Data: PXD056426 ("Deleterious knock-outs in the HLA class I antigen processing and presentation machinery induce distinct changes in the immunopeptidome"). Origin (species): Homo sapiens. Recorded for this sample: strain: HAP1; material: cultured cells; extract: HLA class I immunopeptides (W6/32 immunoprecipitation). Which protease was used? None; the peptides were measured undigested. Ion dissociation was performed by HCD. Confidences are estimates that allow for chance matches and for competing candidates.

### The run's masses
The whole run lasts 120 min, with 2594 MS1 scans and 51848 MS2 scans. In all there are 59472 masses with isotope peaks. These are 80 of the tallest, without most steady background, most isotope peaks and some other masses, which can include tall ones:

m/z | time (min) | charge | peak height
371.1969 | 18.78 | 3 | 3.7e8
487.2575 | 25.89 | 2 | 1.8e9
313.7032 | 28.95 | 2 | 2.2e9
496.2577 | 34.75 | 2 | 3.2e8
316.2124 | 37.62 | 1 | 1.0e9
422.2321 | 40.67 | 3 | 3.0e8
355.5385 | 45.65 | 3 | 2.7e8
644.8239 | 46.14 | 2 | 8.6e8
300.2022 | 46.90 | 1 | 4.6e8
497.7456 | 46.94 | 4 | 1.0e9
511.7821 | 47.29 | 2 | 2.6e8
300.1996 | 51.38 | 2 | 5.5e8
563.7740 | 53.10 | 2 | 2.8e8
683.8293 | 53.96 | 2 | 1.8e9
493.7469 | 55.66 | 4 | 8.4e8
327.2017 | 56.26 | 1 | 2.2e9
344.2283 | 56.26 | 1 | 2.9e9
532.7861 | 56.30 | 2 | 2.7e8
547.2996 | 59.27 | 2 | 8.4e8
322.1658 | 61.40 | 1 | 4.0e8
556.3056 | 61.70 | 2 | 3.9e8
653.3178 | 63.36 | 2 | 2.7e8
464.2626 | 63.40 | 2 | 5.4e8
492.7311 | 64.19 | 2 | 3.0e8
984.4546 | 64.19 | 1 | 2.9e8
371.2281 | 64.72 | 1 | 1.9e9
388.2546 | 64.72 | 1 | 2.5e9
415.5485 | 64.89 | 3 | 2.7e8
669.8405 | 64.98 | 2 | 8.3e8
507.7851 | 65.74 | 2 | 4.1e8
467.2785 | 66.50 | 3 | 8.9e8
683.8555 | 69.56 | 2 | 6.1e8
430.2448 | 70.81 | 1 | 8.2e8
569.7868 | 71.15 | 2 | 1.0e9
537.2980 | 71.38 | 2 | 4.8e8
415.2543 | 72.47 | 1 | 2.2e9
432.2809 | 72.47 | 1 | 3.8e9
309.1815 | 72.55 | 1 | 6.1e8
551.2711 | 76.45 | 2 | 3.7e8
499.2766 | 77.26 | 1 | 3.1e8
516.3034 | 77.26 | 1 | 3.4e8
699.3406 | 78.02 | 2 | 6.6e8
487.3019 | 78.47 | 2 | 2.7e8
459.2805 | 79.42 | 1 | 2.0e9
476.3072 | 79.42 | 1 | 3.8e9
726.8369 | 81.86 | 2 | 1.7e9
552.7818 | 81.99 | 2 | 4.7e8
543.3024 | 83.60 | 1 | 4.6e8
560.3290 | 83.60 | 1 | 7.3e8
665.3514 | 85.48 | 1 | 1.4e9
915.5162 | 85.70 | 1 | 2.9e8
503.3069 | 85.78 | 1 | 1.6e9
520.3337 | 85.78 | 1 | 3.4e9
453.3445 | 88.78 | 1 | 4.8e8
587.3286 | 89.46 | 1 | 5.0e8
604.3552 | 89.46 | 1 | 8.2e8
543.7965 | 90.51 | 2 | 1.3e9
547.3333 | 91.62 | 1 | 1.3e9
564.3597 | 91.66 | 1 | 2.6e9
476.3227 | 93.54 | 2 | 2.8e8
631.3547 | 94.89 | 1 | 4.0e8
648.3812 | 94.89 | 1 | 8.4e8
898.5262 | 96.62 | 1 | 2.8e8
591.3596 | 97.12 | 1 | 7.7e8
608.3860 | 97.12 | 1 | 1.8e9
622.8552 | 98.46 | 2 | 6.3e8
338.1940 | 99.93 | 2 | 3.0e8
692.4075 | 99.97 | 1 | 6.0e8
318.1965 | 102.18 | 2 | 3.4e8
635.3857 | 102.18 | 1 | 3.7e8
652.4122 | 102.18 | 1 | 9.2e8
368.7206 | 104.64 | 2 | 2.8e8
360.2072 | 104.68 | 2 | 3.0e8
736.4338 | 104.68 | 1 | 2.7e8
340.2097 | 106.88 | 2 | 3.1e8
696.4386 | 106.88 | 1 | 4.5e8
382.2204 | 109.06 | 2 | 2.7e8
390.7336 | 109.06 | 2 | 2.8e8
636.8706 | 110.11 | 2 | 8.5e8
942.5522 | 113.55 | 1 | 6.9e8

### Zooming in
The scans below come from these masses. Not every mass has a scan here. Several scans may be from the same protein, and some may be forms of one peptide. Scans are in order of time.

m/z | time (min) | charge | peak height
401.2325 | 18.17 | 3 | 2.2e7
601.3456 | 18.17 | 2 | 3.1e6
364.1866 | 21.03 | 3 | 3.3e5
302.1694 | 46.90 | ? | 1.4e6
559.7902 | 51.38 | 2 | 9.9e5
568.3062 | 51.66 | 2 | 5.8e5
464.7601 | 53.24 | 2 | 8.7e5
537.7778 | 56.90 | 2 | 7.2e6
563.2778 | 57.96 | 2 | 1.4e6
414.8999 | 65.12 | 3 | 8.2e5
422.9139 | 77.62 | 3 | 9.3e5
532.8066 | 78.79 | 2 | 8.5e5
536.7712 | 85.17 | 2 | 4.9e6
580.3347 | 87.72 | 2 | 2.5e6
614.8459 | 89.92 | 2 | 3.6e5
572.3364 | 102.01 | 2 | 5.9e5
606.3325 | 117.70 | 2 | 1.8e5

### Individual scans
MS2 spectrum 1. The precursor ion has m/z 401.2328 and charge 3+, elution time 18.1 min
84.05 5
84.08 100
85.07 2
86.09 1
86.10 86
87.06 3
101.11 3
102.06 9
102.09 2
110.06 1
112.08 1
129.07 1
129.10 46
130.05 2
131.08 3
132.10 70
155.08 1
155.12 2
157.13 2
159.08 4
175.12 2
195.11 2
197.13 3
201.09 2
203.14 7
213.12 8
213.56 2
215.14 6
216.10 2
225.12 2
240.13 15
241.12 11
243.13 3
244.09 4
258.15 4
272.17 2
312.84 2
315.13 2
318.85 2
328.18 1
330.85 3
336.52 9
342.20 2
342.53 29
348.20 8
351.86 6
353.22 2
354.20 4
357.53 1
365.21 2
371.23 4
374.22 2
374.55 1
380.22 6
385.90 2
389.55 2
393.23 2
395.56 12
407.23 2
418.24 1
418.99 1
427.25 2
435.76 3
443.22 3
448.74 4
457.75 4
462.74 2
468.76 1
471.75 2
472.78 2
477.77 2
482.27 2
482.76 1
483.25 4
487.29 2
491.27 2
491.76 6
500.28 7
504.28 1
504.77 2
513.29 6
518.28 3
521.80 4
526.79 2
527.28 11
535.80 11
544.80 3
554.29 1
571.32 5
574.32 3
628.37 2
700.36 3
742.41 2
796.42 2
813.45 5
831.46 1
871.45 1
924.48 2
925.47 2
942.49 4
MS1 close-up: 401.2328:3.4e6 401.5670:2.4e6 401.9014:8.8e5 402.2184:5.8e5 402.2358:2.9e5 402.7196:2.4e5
Match: KELEKKNEAL
Conf.: high
Source protein: Cyclic AMP-dependent transcription factor ATF-4 (ATF4, P18848)
Assignments:
* 84.05 = immonium E-18
* 84.08 = immonium K-17
* 86.10 = immonium L/I
* 87.06 = immonium N
* 101.11 = a1
* 102.06 = immonium E
* 132.10 = y1
* 201.09 = internal-EA
* 203.14 = y2
* 215.14 = internal-EL-28
* 216.10 = internal-NE-28
* 225.12 = internal-EL-18
* 240.13 = b2-18
* 241.12 = b2-17
* 243.13 = internal-EL
* 244.09 = internal-NE
* 258.15 = b2
* 315.13 = internal-NEA
* 353.22 = b3-18
* 354.20 = b3-17
* 371.23 = b3
* 395.56 = precursor-17^3+
* 407.23 = y7-18^2+
* 427.25 = b7-17^2+
* 435.76 = b7^2+
* 443.22 = internal-KNEA
* 472.78 = y8^2+
* 482.27 = b4-18
* 483.25 = b4-17
* 491.27 = b8-18^2+
* 491.76 = b8-17^2+
* 500.28 = b4
* 526.79 = b9-18^2+
* 527.28 = b9-17^2+
* 535.80 = b9^2+
* 574.32 = y5
* 628.37 = b5
* 813.45 = y7-18
* 831.46 = y7

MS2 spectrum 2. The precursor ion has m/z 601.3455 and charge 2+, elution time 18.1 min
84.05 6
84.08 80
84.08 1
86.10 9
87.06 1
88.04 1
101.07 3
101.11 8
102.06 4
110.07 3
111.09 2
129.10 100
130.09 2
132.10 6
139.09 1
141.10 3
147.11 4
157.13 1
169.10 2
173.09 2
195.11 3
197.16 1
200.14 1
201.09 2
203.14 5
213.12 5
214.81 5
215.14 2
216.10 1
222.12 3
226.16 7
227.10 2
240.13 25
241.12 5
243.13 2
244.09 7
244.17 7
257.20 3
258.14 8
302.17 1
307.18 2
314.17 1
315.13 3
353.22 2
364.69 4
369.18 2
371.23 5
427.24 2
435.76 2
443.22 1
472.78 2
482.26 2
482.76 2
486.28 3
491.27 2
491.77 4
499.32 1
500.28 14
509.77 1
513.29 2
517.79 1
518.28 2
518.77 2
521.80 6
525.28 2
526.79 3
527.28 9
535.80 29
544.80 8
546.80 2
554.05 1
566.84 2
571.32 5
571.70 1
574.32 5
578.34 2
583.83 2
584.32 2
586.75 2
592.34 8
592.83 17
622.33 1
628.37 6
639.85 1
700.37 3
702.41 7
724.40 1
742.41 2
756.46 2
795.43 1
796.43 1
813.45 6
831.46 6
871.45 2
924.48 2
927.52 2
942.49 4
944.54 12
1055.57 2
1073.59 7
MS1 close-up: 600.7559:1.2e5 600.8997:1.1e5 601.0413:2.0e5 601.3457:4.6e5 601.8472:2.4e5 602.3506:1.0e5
Same neutral mass as scan 1, in a different charge state and at about the same time. Shared peaks include that scan's b5, b7^2+, b9^2+, y1, y2, y5, y7 and y8^2+.
Match: KELEKKNEAL
Conf.: high
Source protein: Cyclic AMP-dependent transcription factor ATF-4 (ATF4, P18848)
Assignments:
* 84.05 = immonium E-18
* 84.08 = immonium K-17
* 86.10 = immonium L/I
* 87.06 = immonium N
* 101.11 = a1
* 102.06 = immonium E
* 132.10 = y1
* 203.14 = y2
* 240.13 = b2-18
* 241.12 = b2-17
* 258.14 = b2
* 314.17 = y3-18
* 315.13 = internal-NEA
* 353.22 = b3-18
* 371.23 = b3
* 427.24 = b7-17^2+
* 435.76 = b7^2+
* 443.22 = internal-KNEA
* 472.78 = y8^2+
* 482.26 = b4-18
* 491.27 = b8-18^2+
* 491.77 = b8-17^2+
* 499.32 = internal-LEKK
* 500.28 = b4
* 526.79 = b9-18^2+
* 527.28 = b9-17^2+
* 535.80 = b9^2+
* 574.32 = y5
* 592.34 = precursor-18^2+
* 592.83 = precursor-17^2+
* 628.37 = b5
* 702.41 = y6
* 756.46 = b6
* 813.45 = y7-18
* 831.46 = y7
* 927.52 = y8-17
* 944.54 = y8
* 1055.57 = y9-18
* 1073.59 = y9

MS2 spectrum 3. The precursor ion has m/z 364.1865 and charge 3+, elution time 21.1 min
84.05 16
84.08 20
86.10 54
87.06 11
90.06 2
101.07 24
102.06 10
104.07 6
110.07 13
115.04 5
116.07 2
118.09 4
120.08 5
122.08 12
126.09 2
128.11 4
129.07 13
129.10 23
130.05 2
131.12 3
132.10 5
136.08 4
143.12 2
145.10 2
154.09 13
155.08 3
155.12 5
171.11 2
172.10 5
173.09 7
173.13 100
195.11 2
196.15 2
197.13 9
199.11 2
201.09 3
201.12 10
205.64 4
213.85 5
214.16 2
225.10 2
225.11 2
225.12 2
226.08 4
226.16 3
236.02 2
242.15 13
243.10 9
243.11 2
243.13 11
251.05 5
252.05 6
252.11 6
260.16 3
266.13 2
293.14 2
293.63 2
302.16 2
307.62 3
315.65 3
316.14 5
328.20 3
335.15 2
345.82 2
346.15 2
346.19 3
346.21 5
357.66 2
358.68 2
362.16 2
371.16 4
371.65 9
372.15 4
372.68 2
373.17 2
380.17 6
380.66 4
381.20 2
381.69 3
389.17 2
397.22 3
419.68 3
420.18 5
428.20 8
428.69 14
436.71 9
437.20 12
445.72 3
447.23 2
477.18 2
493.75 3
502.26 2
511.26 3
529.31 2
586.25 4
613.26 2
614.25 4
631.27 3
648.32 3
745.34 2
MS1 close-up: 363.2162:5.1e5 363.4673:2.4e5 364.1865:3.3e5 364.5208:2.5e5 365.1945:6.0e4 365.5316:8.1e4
Match: SLQNHNHQL
Conf.: high
Source protein: E3 ubiquitin-protein ligase BRE1A (RNF20, Q5VTR2) (or a close relative)
Assignments:
* 84.05 = immonium Q-17
* 86.10 = immonium L/I
* 87.06 = immonium N
* 101.07 = immonium Q
* 110.07 = immonium H
* 132.10 = y1
* 173.13 = a2
* 201.12 = b2
* 242.15 = y2-18
* 243.13 = y2-17
* 260.16 = y2
* 373.17 = y6-17^2+
* 380.17 = internal-QNH
* 381.69 = y6^2+
* 389.17 = internal-HNH
* 397.22 = y3
* 437.20 = y7-17^2+
* 445.72 = y7^2+
* 493.75 = y8-17^2+
* 502.26 = y8^2+
* 511.26 = y4
* 648.32 = y5
* 745.34 = y6-17

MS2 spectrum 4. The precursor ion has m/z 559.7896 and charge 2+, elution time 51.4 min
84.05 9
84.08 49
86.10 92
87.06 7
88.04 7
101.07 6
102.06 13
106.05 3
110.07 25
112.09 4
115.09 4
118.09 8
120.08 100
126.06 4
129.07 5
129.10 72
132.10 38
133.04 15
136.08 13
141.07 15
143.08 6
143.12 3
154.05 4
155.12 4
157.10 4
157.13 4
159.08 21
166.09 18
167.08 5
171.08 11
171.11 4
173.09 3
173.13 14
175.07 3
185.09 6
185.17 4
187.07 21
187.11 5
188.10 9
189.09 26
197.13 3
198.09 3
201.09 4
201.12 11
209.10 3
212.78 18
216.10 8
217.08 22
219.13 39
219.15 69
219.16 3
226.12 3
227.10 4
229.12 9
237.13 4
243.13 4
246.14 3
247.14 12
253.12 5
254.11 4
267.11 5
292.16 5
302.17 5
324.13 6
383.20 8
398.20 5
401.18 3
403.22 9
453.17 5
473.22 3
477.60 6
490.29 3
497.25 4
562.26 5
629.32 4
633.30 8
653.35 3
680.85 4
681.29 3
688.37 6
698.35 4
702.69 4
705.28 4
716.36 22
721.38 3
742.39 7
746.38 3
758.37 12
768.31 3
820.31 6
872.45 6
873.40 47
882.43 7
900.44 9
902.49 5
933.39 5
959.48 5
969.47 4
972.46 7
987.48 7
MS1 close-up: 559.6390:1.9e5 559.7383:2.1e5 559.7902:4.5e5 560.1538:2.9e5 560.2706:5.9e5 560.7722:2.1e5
Match: SELRETPSSL
Conf.: high
Source protein: PAS domain-containing serine/threonine-protein kinase (PASK, Q96RG2)
Assignments:
* 84.05 = immonium E-18
* 86.10 = immonium L/I
* 102.06 = immonium E
* 112.09 = immonium R-17
* 132.10 = y1
* 189.09 = a2
* 201.12 = y2-18
* 217.08 = b2
* 219.13 = y2
* 302.17 = a3
* 398.20 = b7-18^2+
* 403.22 = y4
* 688.37 = a6
* 698.35 = b6-18
* 716.36 = b6
* 872.45 = a8
* 882.43 = b8-18
* 900.44 = b8
* 902.49 = y8
* 959.48 = a9
* 969.47 = b9-18
* 987.48 = b9
Looks chimeric with: FVDERPEEV (2+, m/z 560.27): y1 118.09, b2 247.14, y4 473.22, y5 629.32, y6 758.37, y7 873.40, y8 972.46

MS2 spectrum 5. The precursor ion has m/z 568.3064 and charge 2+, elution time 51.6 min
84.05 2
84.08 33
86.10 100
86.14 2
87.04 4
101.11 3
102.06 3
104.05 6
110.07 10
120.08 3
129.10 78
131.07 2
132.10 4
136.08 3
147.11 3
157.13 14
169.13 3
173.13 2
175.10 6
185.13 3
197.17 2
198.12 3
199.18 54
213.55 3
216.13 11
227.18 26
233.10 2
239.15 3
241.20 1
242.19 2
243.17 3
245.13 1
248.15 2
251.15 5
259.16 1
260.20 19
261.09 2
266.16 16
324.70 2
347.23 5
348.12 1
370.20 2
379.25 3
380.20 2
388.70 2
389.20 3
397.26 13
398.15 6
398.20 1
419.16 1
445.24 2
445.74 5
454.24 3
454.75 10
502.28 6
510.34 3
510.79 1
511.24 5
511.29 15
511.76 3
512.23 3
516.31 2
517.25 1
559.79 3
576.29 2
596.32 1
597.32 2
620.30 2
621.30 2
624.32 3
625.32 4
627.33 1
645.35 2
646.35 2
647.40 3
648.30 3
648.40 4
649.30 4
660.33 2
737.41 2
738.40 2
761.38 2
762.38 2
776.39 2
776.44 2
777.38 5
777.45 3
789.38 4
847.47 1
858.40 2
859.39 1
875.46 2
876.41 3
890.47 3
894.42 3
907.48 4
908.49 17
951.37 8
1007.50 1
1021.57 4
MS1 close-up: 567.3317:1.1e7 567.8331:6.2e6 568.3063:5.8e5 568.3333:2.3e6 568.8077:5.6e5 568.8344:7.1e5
Match: no reliable match
Some peaks fit a peptide that may have been co-isolated: ILMEHIHKL (2+, m/z 567.33): y1 132.10, b2 227.18, y2 260.20, y3 397.26, y4 510.34, b5 624.32, y5 647.40, b6 737.41, y6 776.44, y7 907.48

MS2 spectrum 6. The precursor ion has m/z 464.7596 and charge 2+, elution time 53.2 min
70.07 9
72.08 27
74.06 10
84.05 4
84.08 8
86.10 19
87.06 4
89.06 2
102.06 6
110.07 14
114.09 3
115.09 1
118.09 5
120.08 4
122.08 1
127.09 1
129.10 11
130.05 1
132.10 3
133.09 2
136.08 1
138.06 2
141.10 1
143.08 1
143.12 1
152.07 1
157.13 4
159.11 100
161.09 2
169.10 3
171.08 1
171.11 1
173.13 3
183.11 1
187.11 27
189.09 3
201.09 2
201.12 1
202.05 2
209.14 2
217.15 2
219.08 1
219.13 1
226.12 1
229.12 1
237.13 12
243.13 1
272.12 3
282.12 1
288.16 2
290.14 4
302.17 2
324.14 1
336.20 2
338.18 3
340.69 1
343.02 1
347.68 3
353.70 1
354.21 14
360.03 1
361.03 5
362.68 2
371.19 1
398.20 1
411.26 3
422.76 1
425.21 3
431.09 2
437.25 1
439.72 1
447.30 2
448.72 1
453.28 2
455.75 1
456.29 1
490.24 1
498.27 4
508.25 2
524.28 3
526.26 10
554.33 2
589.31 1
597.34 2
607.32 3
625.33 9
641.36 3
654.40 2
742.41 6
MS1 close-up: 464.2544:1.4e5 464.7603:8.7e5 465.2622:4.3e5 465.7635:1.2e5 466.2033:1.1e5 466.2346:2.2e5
Match: SVTSTVHVV
Conf.: high
Source protein: Methylcytosine dioxygenase TET1 (TET1, Q8NFU7)
Assignments:
* 72.08 = immonium V
* 74.06 = immonium T
* 110.07 = immonium H
* 118.09 = y1
* 159.11 = a2
* 161.09 = internal-TS-28
* 169.10 = b2-18
* 171.08 = internal-TS-18
* 173.13 = internal-VT-28
* 183.11 = internal-VT-18
* 187.11 = b2
* 189.09 = internal-TS
* 201.12 = internal-VT
* 209.14 = internal-VH-28
* 217.15 = y2
* 237.13 = internal-VH
* 272.12 = internal-TST-18
* 288.16 = b3
* 290.14 = internal-TST
* 336.20 = y3-18
* 338.18 = internal-TVH
* 347.68 = b7-18^2+
* 354.21 = y3
* 425.21 = internal-STVH
* 437.25 = internal-TVHV
* 453.28 = y4
* 455.75 = precursor-18^2+
* 554.33 = y5
* 641.36 = y6
* 742.41 = y7

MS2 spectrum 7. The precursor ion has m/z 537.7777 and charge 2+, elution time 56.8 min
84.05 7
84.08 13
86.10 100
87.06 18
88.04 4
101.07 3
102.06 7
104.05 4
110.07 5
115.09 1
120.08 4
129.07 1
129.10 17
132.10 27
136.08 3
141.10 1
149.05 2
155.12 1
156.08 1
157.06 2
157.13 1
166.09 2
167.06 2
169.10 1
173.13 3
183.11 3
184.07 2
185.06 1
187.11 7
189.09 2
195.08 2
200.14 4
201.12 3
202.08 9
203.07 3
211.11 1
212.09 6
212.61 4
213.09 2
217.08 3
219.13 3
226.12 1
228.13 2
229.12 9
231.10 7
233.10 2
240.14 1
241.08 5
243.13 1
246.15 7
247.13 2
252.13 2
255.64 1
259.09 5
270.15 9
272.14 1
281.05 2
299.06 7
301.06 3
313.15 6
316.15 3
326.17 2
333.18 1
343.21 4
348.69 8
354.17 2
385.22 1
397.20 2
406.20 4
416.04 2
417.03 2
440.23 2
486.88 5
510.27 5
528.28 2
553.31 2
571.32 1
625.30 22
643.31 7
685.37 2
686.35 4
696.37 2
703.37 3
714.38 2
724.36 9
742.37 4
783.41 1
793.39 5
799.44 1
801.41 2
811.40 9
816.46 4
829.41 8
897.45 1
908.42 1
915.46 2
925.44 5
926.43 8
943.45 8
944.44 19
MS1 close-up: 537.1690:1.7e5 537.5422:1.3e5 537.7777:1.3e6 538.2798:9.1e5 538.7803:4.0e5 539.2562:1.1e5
Match: EEIRDVSNL
Conf.: high
Source protein: Integral membrane protein 2A (ITM2A, O43736)
Assignments:
* 84.05 = immonium E-18
* 86.10 = immonium L/I
* 87.06 = immonium N
* 88.04 = immonium D
* 102.06 = a1
* 132.10 = y1
* 169.10 = internal-VS-18
* 184.07 = internal-SN-18
* 187.11 = internal-VS
* 202.08 = internal-SN
* 228.13 = y2-18
* 229.12 = y2-17
* 231.10 = a2
* 241.08 = b2-18
* 243.13 = internal-EI
* 246.15 = y2
* 255.64 = b4-18^2+
* 259.09 = b2
* 272.14 = internal-RD
* 313.15 = b5-18^2+
* 316.15 = y3-17
* 333.18 = y3
* 354.17 = b3-18
* 385.22 = internal-IRD
* 406.20 = b7-18^2+
* 510.27 = b4-18
* 528.28 = b4
* 625.30 = b5-18
* 643.31 = b5
* 685.37 = y6-18
* 686.35 = y6-17
* 703.37 = y6
* 714.38 = a6
* 724.36 = b6-18
* 742.37 = b6
* 799.44 = y7-17
* 801.41 = a7
* 811.40 = b7-18
* 816.46 = y7
* 829.41 = b7
* 915.46 = a8
* 925.44 = b8-18
* 926.43 = b8-17
* 943.45 = b8

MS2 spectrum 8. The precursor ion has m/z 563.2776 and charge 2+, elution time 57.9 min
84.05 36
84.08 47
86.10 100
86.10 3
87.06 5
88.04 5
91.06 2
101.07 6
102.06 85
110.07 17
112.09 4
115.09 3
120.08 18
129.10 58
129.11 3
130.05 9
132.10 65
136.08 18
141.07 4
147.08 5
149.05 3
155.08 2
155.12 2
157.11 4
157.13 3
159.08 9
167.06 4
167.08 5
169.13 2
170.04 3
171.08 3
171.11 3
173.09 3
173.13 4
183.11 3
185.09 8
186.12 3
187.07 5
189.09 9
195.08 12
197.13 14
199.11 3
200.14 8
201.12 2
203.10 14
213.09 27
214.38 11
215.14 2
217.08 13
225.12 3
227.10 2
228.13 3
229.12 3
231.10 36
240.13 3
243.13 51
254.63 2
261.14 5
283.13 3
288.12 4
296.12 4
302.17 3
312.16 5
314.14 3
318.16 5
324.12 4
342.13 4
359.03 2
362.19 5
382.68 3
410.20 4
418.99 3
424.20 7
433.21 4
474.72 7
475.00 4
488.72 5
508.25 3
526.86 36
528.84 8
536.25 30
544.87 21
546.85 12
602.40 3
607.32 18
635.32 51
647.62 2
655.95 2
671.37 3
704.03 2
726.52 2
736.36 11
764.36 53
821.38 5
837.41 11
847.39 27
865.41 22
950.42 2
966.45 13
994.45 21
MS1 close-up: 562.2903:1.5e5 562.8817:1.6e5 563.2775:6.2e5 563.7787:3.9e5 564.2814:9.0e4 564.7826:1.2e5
Match: RESYVETEL
Conf.: high
Source protein: Clathrin heavy chain 1 (CLTC, Q00610)
Assignments:
* 84.05 = immonium E-18
* 86.10 = immonium L/I
* 102.06 = immonium E
* 112.09 = immonium R-17
* 132.10 = y1
* 136.08 = immonium Y
* 243.13 = y2-18
* 261.14 = y2
* 318.16 = b5^2+
* 362.19 = y3
* 382.68 = b6^2+
* 424.20 = b7-18^2+
* 433.21 = b7^2+
* 488.72 = b8-18^2+
* 508.25 = a4
* 536.25 = b4
* 607.32 = a5
* 635.32 = b5
* 736.36 = a6
* 764.36 = b6
* 837.41 = a7
* 847.39 = b7-18
* 865.41 = b7
* 966.45 = a8
* 994.45 = b8

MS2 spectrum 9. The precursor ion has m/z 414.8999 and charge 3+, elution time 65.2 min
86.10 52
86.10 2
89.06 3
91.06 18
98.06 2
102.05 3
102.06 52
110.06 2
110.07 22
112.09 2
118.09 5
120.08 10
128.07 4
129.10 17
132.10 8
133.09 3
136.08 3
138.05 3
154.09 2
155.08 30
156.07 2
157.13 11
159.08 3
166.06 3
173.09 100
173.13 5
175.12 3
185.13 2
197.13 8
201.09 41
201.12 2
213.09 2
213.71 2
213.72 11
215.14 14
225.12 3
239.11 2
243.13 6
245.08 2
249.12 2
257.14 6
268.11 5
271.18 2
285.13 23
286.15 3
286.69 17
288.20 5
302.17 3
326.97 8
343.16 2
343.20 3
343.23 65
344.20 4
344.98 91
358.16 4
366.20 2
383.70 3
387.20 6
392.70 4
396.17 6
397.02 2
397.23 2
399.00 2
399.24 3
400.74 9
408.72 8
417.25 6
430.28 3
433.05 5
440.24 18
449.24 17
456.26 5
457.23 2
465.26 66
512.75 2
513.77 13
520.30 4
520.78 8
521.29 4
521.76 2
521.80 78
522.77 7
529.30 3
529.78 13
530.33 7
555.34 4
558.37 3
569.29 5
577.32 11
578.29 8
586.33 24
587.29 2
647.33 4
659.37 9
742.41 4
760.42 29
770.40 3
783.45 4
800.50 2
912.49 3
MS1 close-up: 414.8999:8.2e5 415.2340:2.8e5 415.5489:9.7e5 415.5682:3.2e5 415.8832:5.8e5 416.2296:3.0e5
Match: AELEDLRQRL
Conf.: high
Source protein: E3 ubiquitin-protein ligase BRE1A (RNF20, Q5VTR2)
Assignments:
* 86.10 = immonium L/I
* 102.06 = immonium E
* 112.09 = immonium R-17
* 132.10 = y1
* 173.09 = a2
* 201.09 = b2
* 215.14 = internal-EL-28
* 225.12 = internal-EL-18
* 243.13 = internal-EL
* 245.08 = internal-ED
* 271.18 = y2-17
* 286.69 = y4^2+
* 288.20 = y2
* 343.23 = y5^2+
* 358.16 = internal-LED
* 399.24 = y3-17
* 400.74 = y6^2+
* 456.26 = y7-18^2+
* 465.26 = y7^2+
* 521.80 = y8^2+
* 555.34 = y4-17
* 577.32 = y9-18^2+
* 586.33 = y9^2+
* 783.45 = y6-17
* 912.49 = y7-17
Looks chimeric with: AEFHTELERL (3+, m/z 415.55): y3 417.25, y4 530.33, y5 659.37, y6 760.42

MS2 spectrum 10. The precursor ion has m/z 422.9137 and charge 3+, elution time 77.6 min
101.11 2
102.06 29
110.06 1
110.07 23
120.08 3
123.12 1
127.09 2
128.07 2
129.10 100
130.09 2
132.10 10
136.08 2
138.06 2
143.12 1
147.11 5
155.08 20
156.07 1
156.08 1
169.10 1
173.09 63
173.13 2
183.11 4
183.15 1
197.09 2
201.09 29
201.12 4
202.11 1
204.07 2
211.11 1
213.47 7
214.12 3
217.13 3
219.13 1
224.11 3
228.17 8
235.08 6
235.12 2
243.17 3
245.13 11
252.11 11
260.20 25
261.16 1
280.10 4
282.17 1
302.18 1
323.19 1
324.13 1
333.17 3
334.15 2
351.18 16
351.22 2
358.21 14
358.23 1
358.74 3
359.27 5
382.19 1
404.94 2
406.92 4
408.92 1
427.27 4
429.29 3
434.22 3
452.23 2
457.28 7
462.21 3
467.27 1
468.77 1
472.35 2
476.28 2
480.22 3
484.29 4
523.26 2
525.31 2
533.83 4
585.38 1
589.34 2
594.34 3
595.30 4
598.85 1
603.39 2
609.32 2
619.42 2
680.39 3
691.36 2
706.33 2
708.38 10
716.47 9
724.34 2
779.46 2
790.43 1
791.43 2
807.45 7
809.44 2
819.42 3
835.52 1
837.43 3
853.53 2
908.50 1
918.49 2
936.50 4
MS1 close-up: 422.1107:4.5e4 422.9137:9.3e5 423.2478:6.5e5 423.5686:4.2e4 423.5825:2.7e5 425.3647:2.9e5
Match: AEVNHPFIVKL
Conf.: high
Source protein: Ribosomal protein S6 kinase alpha-2 (RPS6KA2, Q15349)
Assignments:
* 101.11 = immonium K
* 102.06 = immonium E
* 110.07 = immonium H
* 120.08 = immonium F
* 132.10 = y1
* 173.09 = a2
* 201.09 = b2
* 243.17 = y2-17
* 260.20 = y2
* 351.18 = internal-VNH
* 358.21 = internal-PFI
* 358.74 = y6^2+
* 359.27 = y3
* 382.19 = internal-HPF
* 427.27 = y7^2+
* 457.28 = internal-PFIV
* 472.35 = y4
* 480.22 = internal-EVNH
* 484.29 = y8^2+
* 525.31 = y9-17^2+
* 533.83 = y9^2+
* 585.38 = internal-PFIVK
* 589.34 = y10-18^2+
* 619.42 = y5
* 716.47 = y6
* 853.53 = y7

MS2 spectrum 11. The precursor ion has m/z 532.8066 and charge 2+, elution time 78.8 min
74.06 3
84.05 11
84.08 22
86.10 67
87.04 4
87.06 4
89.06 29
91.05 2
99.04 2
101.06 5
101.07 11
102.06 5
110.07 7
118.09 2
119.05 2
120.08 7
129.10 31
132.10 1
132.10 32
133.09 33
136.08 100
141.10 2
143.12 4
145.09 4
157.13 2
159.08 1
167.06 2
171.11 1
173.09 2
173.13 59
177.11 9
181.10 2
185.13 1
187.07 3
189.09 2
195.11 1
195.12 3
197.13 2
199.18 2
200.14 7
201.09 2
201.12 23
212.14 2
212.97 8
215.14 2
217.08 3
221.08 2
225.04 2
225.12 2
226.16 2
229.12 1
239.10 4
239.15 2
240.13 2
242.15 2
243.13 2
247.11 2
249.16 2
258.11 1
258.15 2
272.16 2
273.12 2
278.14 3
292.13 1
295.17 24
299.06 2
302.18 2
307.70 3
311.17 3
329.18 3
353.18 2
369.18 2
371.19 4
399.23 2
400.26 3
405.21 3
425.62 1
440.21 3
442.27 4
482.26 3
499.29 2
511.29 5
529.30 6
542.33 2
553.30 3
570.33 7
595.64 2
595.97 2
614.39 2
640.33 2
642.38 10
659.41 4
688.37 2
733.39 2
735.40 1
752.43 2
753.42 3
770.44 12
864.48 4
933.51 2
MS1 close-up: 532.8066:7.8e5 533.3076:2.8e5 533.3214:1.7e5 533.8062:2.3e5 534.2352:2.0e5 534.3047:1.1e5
Match: SLAKEIQYL
Conf.: high
Source protein: Cyclic AMP-dependent transcription factor ATF-4 (ATF4, P18848)
Assignments:
* 84.05 = immonium E-18
* 84.08 = immonium K-17
* 86.10 = immonium L/I
* 101.07 = immonium Q
* 102.06 = immonium E
* 132.10 = y1
* 136.08 = immonium Y
* 157.13 = internal-LA-28
* 173.13 = a2
* 185.13 = internal-LA
* 200.14 = internal-AK
* 201.12 = b2
* 215.14 = internal-EI-28
* 225.12 = internal-EI-18
* 240.13 = internal-KE-18
* 242.15 = internal-IQ
* 243.13 = internal-EI
* 258.15 = internal-KE
* 272.16 = b3
* 292.13 = internal-QY
* 295.17 = y2
* 311.17 = internal-AKE-18
* 329.18 = internal-AKE
* 353.18 = internal-EIQ-18
* 371.19 = internal-EIQ
* 400.26 = b4
* 405.21 = y3-18
* 442.27 = internal-LAKE
* 499.29 = internal-KEIQ
* 511.29 = b5-18
* 529.30 = b5
* 614.39 = a6
* 642.38 = b6
* 752.43 = b7-18
* 753.42 = b7-17
* 770.44 = b7
* 864.48 = y7
* 933.51 = b8

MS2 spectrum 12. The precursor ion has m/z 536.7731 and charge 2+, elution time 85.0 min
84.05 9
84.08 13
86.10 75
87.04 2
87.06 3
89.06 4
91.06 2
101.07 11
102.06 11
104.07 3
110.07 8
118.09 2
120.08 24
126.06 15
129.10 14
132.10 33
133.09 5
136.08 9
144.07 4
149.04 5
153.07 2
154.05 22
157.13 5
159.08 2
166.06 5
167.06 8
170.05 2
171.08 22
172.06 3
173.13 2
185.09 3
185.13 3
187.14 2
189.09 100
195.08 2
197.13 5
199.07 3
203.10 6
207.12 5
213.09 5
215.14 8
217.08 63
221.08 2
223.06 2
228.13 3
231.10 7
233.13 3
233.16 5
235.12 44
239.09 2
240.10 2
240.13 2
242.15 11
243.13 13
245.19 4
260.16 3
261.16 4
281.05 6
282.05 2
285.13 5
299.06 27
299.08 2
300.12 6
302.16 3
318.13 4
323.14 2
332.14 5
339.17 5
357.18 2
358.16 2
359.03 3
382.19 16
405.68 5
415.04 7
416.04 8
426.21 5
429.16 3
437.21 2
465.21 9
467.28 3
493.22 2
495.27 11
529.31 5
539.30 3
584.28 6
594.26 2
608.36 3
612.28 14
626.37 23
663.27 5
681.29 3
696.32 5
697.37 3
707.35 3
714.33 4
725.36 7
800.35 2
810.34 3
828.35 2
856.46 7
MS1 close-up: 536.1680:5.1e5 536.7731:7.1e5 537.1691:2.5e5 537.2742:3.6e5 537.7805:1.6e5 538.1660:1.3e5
Match: SETEPHFIL
Conf.: high
Source protein: Methylcytosine dioxygenase TET1 (TET1, Q8NFU7)
Assignments:
* 84.05 = immonium E-18
* 86.10 = immonium L/I
* 102.06 = immonium E
* 110.07 = immonium H
* 120.08 = immonium F
* 132.10 = y1
* 189.09 = a2
* 199.07 = b2-18
* 203.10 = internal-ET-28
* 207.12 = internal-PH-28
* 213.09 = internal-ET-18
* 217.08 = b2
* 231.10 = internal-ET
* 233.16 = internal-FI-28
* 235.12 = internal-PH
* 245.19 = y2
* 261.16 = internal-FI
* 285.13 = internal-HF
* 300.12 = b3-18
* 318.13 = b3
* 332.14 = b6-18^2+
* 382.19 = internal-PHF
* 405.68 = b7-18^2+
* 429.16 = b4-18
* 465.21 = internal-TEPH
* 495.27 = internal-PHFI
* 529.31 = y4
* 626.37 = y5
* 663.27 = b6-18
* 681.29 = b6
* 800.35 = a7
* 810.34 = b7-18
* 828.35 = b7
* 856.46 = y7

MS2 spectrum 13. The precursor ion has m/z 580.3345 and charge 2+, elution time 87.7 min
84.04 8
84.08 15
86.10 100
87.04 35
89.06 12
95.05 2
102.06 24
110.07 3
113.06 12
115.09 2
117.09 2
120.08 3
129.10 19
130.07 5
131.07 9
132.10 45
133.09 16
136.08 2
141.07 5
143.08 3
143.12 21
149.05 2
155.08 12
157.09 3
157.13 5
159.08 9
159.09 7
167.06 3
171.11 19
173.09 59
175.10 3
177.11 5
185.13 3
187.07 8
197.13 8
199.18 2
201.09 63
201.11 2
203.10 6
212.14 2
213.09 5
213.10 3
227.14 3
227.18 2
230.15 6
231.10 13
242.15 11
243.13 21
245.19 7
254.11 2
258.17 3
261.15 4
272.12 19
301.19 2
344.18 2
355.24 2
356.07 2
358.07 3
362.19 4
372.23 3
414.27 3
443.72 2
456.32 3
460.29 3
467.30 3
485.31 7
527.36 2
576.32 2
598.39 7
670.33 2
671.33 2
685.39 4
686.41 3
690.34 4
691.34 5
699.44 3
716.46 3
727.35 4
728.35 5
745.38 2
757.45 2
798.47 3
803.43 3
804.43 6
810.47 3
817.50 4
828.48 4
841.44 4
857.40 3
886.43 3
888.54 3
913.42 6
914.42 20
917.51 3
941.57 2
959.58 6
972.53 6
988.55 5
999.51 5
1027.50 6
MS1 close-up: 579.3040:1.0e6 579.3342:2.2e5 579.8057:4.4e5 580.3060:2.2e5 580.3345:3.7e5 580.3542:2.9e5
Match: AEAATKILTEL
Conf.: high
Source protein: MAP7 domain-containing protein 3 (MAP7D3, Q8IWC1)
Assignments:
* 84.04 = immonium E-18
* 84.08 = immonium K-17
* 86.10 = immonium L/I
* 102.06 = immonium E
* 115.09 = internal-AA-28
* 132.10 = y1
* 143.08 = internal-AA
* 173.09 = a2
* 199.18 = internal-IL-28
* 201.09 = b2
* 203.10 = internal-TE-28
* 212.14 = internal-TK-18
* 213.09 = internal-TE-18
* 227.18 = internal-IL
* 230.15 = internal-TK
* 231.10 = internal-TE
* 243.13 = y2-18
* 254.11 = b3-18
* 261.15 = y2
* 272.12 = b3
* 301.19 = internal-ATK
* 344.18 = y3-18
* 362.19 = y3
* 372.23 = internal-AATK
* 414.27 = internal-ATKI
* 456.32 = internal-TKIL
* 685.39 = b7
* 716.46 = y6
* 798.47 = b8
* 817.50 = y7
* 888.54 = y8
* 941.57 = y9-18
* 959.58 = y9

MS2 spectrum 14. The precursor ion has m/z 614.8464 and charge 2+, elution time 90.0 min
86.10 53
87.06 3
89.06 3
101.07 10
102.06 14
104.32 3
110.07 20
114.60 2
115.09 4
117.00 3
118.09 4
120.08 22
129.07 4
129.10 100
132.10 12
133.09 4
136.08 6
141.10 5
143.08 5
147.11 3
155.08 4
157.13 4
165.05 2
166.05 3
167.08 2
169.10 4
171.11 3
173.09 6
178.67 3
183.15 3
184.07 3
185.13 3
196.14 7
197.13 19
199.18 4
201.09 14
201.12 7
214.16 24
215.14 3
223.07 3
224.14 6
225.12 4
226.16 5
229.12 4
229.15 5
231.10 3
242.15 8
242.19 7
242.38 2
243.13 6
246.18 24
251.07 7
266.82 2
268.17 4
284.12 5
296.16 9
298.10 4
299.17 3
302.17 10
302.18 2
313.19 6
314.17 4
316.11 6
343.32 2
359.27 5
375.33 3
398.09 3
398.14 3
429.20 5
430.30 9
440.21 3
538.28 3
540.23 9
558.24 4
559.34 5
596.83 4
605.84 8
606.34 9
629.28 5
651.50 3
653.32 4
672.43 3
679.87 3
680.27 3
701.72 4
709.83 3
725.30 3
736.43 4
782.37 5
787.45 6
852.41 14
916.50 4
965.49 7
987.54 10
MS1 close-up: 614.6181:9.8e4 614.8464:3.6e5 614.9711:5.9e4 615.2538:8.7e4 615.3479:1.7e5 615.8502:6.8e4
Match: QLAEDIEALKV
Conf.: high
Source protein: Transmembrane and coiled-coil domain protein 3 (TMCC3, Q9ULS5)
Assignments:
* 86.10 = immonium L/I
* 101.07 = a1
* 102.06 = immonium E
* 118.09 = y1
* 214.16 = a2
* 224.14 = b2-18
* 225.12 = b2-17
* 229.15 = y2-17
* 242.15 = b2
* 246.18 = y2
* 296.16 = b3-17
* 298.10 = internal-AED-18
* 313.19 = b3
* 314.17 = internal-LAE
* 316.11 = internal-AED
* 359.27 = y3
* 429.20 = internal-LAED
* 430.30 = y4
* 540.23 = b5-17
* 559.34 = y5
* 605.84 = precursor-18^2+
* 606.34 = precursor-18^2+ M+1
* 653.32 = b6-17
* 672.43 = y6
* 787.45 = y7
* 852.41 = b8-18
* 916.50 = y8
* 965.49 = b9-18
* 987.54 = y9

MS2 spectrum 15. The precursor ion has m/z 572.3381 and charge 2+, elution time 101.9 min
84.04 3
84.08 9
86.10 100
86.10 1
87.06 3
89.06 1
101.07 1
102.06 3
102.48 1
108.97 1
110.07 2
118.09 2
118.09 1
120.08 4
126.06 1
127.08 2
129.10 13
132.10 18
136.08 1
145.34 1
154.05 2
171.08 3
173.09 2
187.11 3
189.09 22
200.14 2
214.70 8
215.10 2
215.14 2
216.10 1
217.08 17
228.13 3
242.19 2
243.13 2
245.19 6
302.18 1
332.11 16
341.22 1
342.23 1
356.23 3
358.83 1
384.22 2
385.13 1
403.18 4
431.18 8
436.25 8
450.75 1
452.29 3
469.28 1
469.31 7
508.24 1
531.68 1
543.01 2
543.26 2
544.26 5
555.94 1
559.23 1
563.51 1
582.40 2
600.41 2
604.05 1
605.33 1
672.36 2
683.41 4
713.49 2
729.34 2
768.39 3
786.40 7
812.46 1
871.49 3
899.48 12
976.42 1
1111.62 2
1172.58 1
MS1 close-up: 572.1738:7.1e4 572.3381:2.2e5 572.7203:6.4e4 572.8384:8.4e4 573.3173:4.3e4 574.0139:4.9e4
Match: SEDVIKNLIL
Conf.: high
Source protein: Clathrin heavy chain 1 (CLTC, Q00610)
Assignments:
* 84.04 = immonium E-18
* 84.08 = immonium K-17
* 86.10 = immonium L/I
* 87.06 = immonium N
* 102.06 = immonium E
* 132.10 = y1
* 187.11 = internal-DV-28
* 189.09 = a2
* 200.14 = internal-NL-28
* 215.10 = internal-DV
* 217.08 = b2
* 228.13 = internal-NL
* 242.19 = internal-IK
* 245.19 = y2
* 332.11 = b3
* 341.22 = internal-NLI
* 356.23 = internal-IKN
* 403.18 = a4
* 431.18 = b4
* 469.31 = internal-IKNL
* 544.26 = b5
* 600.41 = y5
* 672.36 = b6
* 713.49 = y6
* 768.39 = b7-18
* 786.40 = b7
* 871.49 = a8
* 899.48 = b8

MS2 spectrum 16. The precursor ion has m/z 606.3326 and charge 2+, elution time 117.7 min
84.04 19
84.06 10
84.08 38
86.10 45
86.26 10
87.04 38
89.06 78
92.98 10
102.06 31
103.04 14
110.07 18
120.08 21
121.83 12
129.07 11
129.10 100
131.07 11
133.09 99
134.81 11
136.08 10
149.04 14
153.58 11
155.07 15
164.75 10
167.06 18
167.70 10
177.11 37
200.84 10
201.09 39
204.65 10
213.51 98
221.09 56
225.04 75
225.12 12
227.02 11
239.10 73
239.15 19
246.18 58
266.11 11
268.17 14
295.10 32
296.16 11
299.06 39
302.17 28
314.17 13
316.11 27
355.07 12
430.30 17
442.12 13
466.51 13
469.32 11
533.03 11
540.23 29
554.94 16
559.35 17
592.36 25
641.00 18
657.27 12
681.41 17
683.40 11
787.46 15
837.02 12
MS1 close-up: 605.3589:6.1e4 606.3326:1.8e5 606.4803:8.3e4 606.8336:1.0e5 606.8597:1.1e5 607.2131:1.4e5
Relative to scan 14, the neutral mass is about 17.03 Da lighter. Shared peaks include that scan's y2, y4, y5 and y7. Shifted by that mass: that scan's b2 to 225.12, b3 to 296.16.
Match: (pyro)-QLAEDIEALKV
Conf.: fairly high
Source protein: Transmembrane and coiled-coil domain protein 3 (TMCC3, Q9ULS5)
Assignments:
* 84.04 = a1
* 84.08 = immonium K-17
* 86.10 = immonium L/I
* 102.06 = immonium E
* 225.12 = b2
* 246.18 = y2
* 268.17 = a3
* 296.16 = b3
* 430.30 = y4
* 540.23 = b5
* 559.35 = y5
* 787.46 = y7

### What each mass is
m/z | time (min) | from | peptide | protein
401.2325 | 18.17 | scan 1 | KELEKKNEAL | ATF4
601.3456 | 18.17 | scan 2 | KELEKKNEAL | ATF4
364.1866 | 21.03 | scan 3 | SLQNHNHQL | RNF20 (or a close relative)
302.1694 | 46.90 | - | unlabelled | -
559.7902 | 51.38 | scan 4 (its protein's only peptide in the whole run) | SELRETPSSL | PASK (rests on one peptide)
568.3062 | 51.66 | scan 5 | unlabelled | -
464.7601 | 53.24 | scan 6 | SVTSTVHVV | TET1
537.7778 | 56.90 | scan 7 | EEIRDVSNL | ITM2A
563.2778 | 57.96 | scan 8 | RESYVETEL | CLTC
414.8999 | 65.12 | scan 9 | AELEDLRQRL | RNF20
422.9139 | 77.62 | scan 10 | AEVNHPFIVKL | RPS6KA2
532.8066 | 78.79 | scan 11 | SLAKEIQYL | ATF4
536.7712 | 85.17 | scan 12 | SETEPHFIL | TET1
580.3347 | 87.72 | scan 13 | AEAATKILTEL | MAP7D3
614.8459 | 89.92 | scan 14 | QLAEDIEALKV | TMCC3
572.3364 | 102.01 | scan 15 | SEDVIKNLIL | CLTC
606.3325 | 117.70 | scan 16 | (pyro)-QLAEDIEALKV | TMCC3

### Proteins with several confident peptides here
- Scans 1, 2 and 11: 2 peptides of Cyclic AMP-dependent transcription factor ATF-4 (ATF4, P18848). These scans cover residues 311-320 and 326-334 of its 351 residues.
- Scans 3 and 9: 2 peptides of E3 ubiquitin-protein ligase BRE1A (RNF20, Q5VTR2). These scans cover residues 482-490 and 672-681 of its 975 residues. 1 of the peptides could also come from a close relative.
- Scans 6 and 12: 2 peptides of Methylcytosine dioxygenase TET1 (TET1, Q8NFU7). These scans cover residues 549-557 and 1814-1822 of its 2136 residues.
- Scans 8 and 15: 2 peptides of Clathrin heavy chain 1 (CLTC, Q00610). These scans cover residues 825-834 and 1165-1173 of its 1675 residues.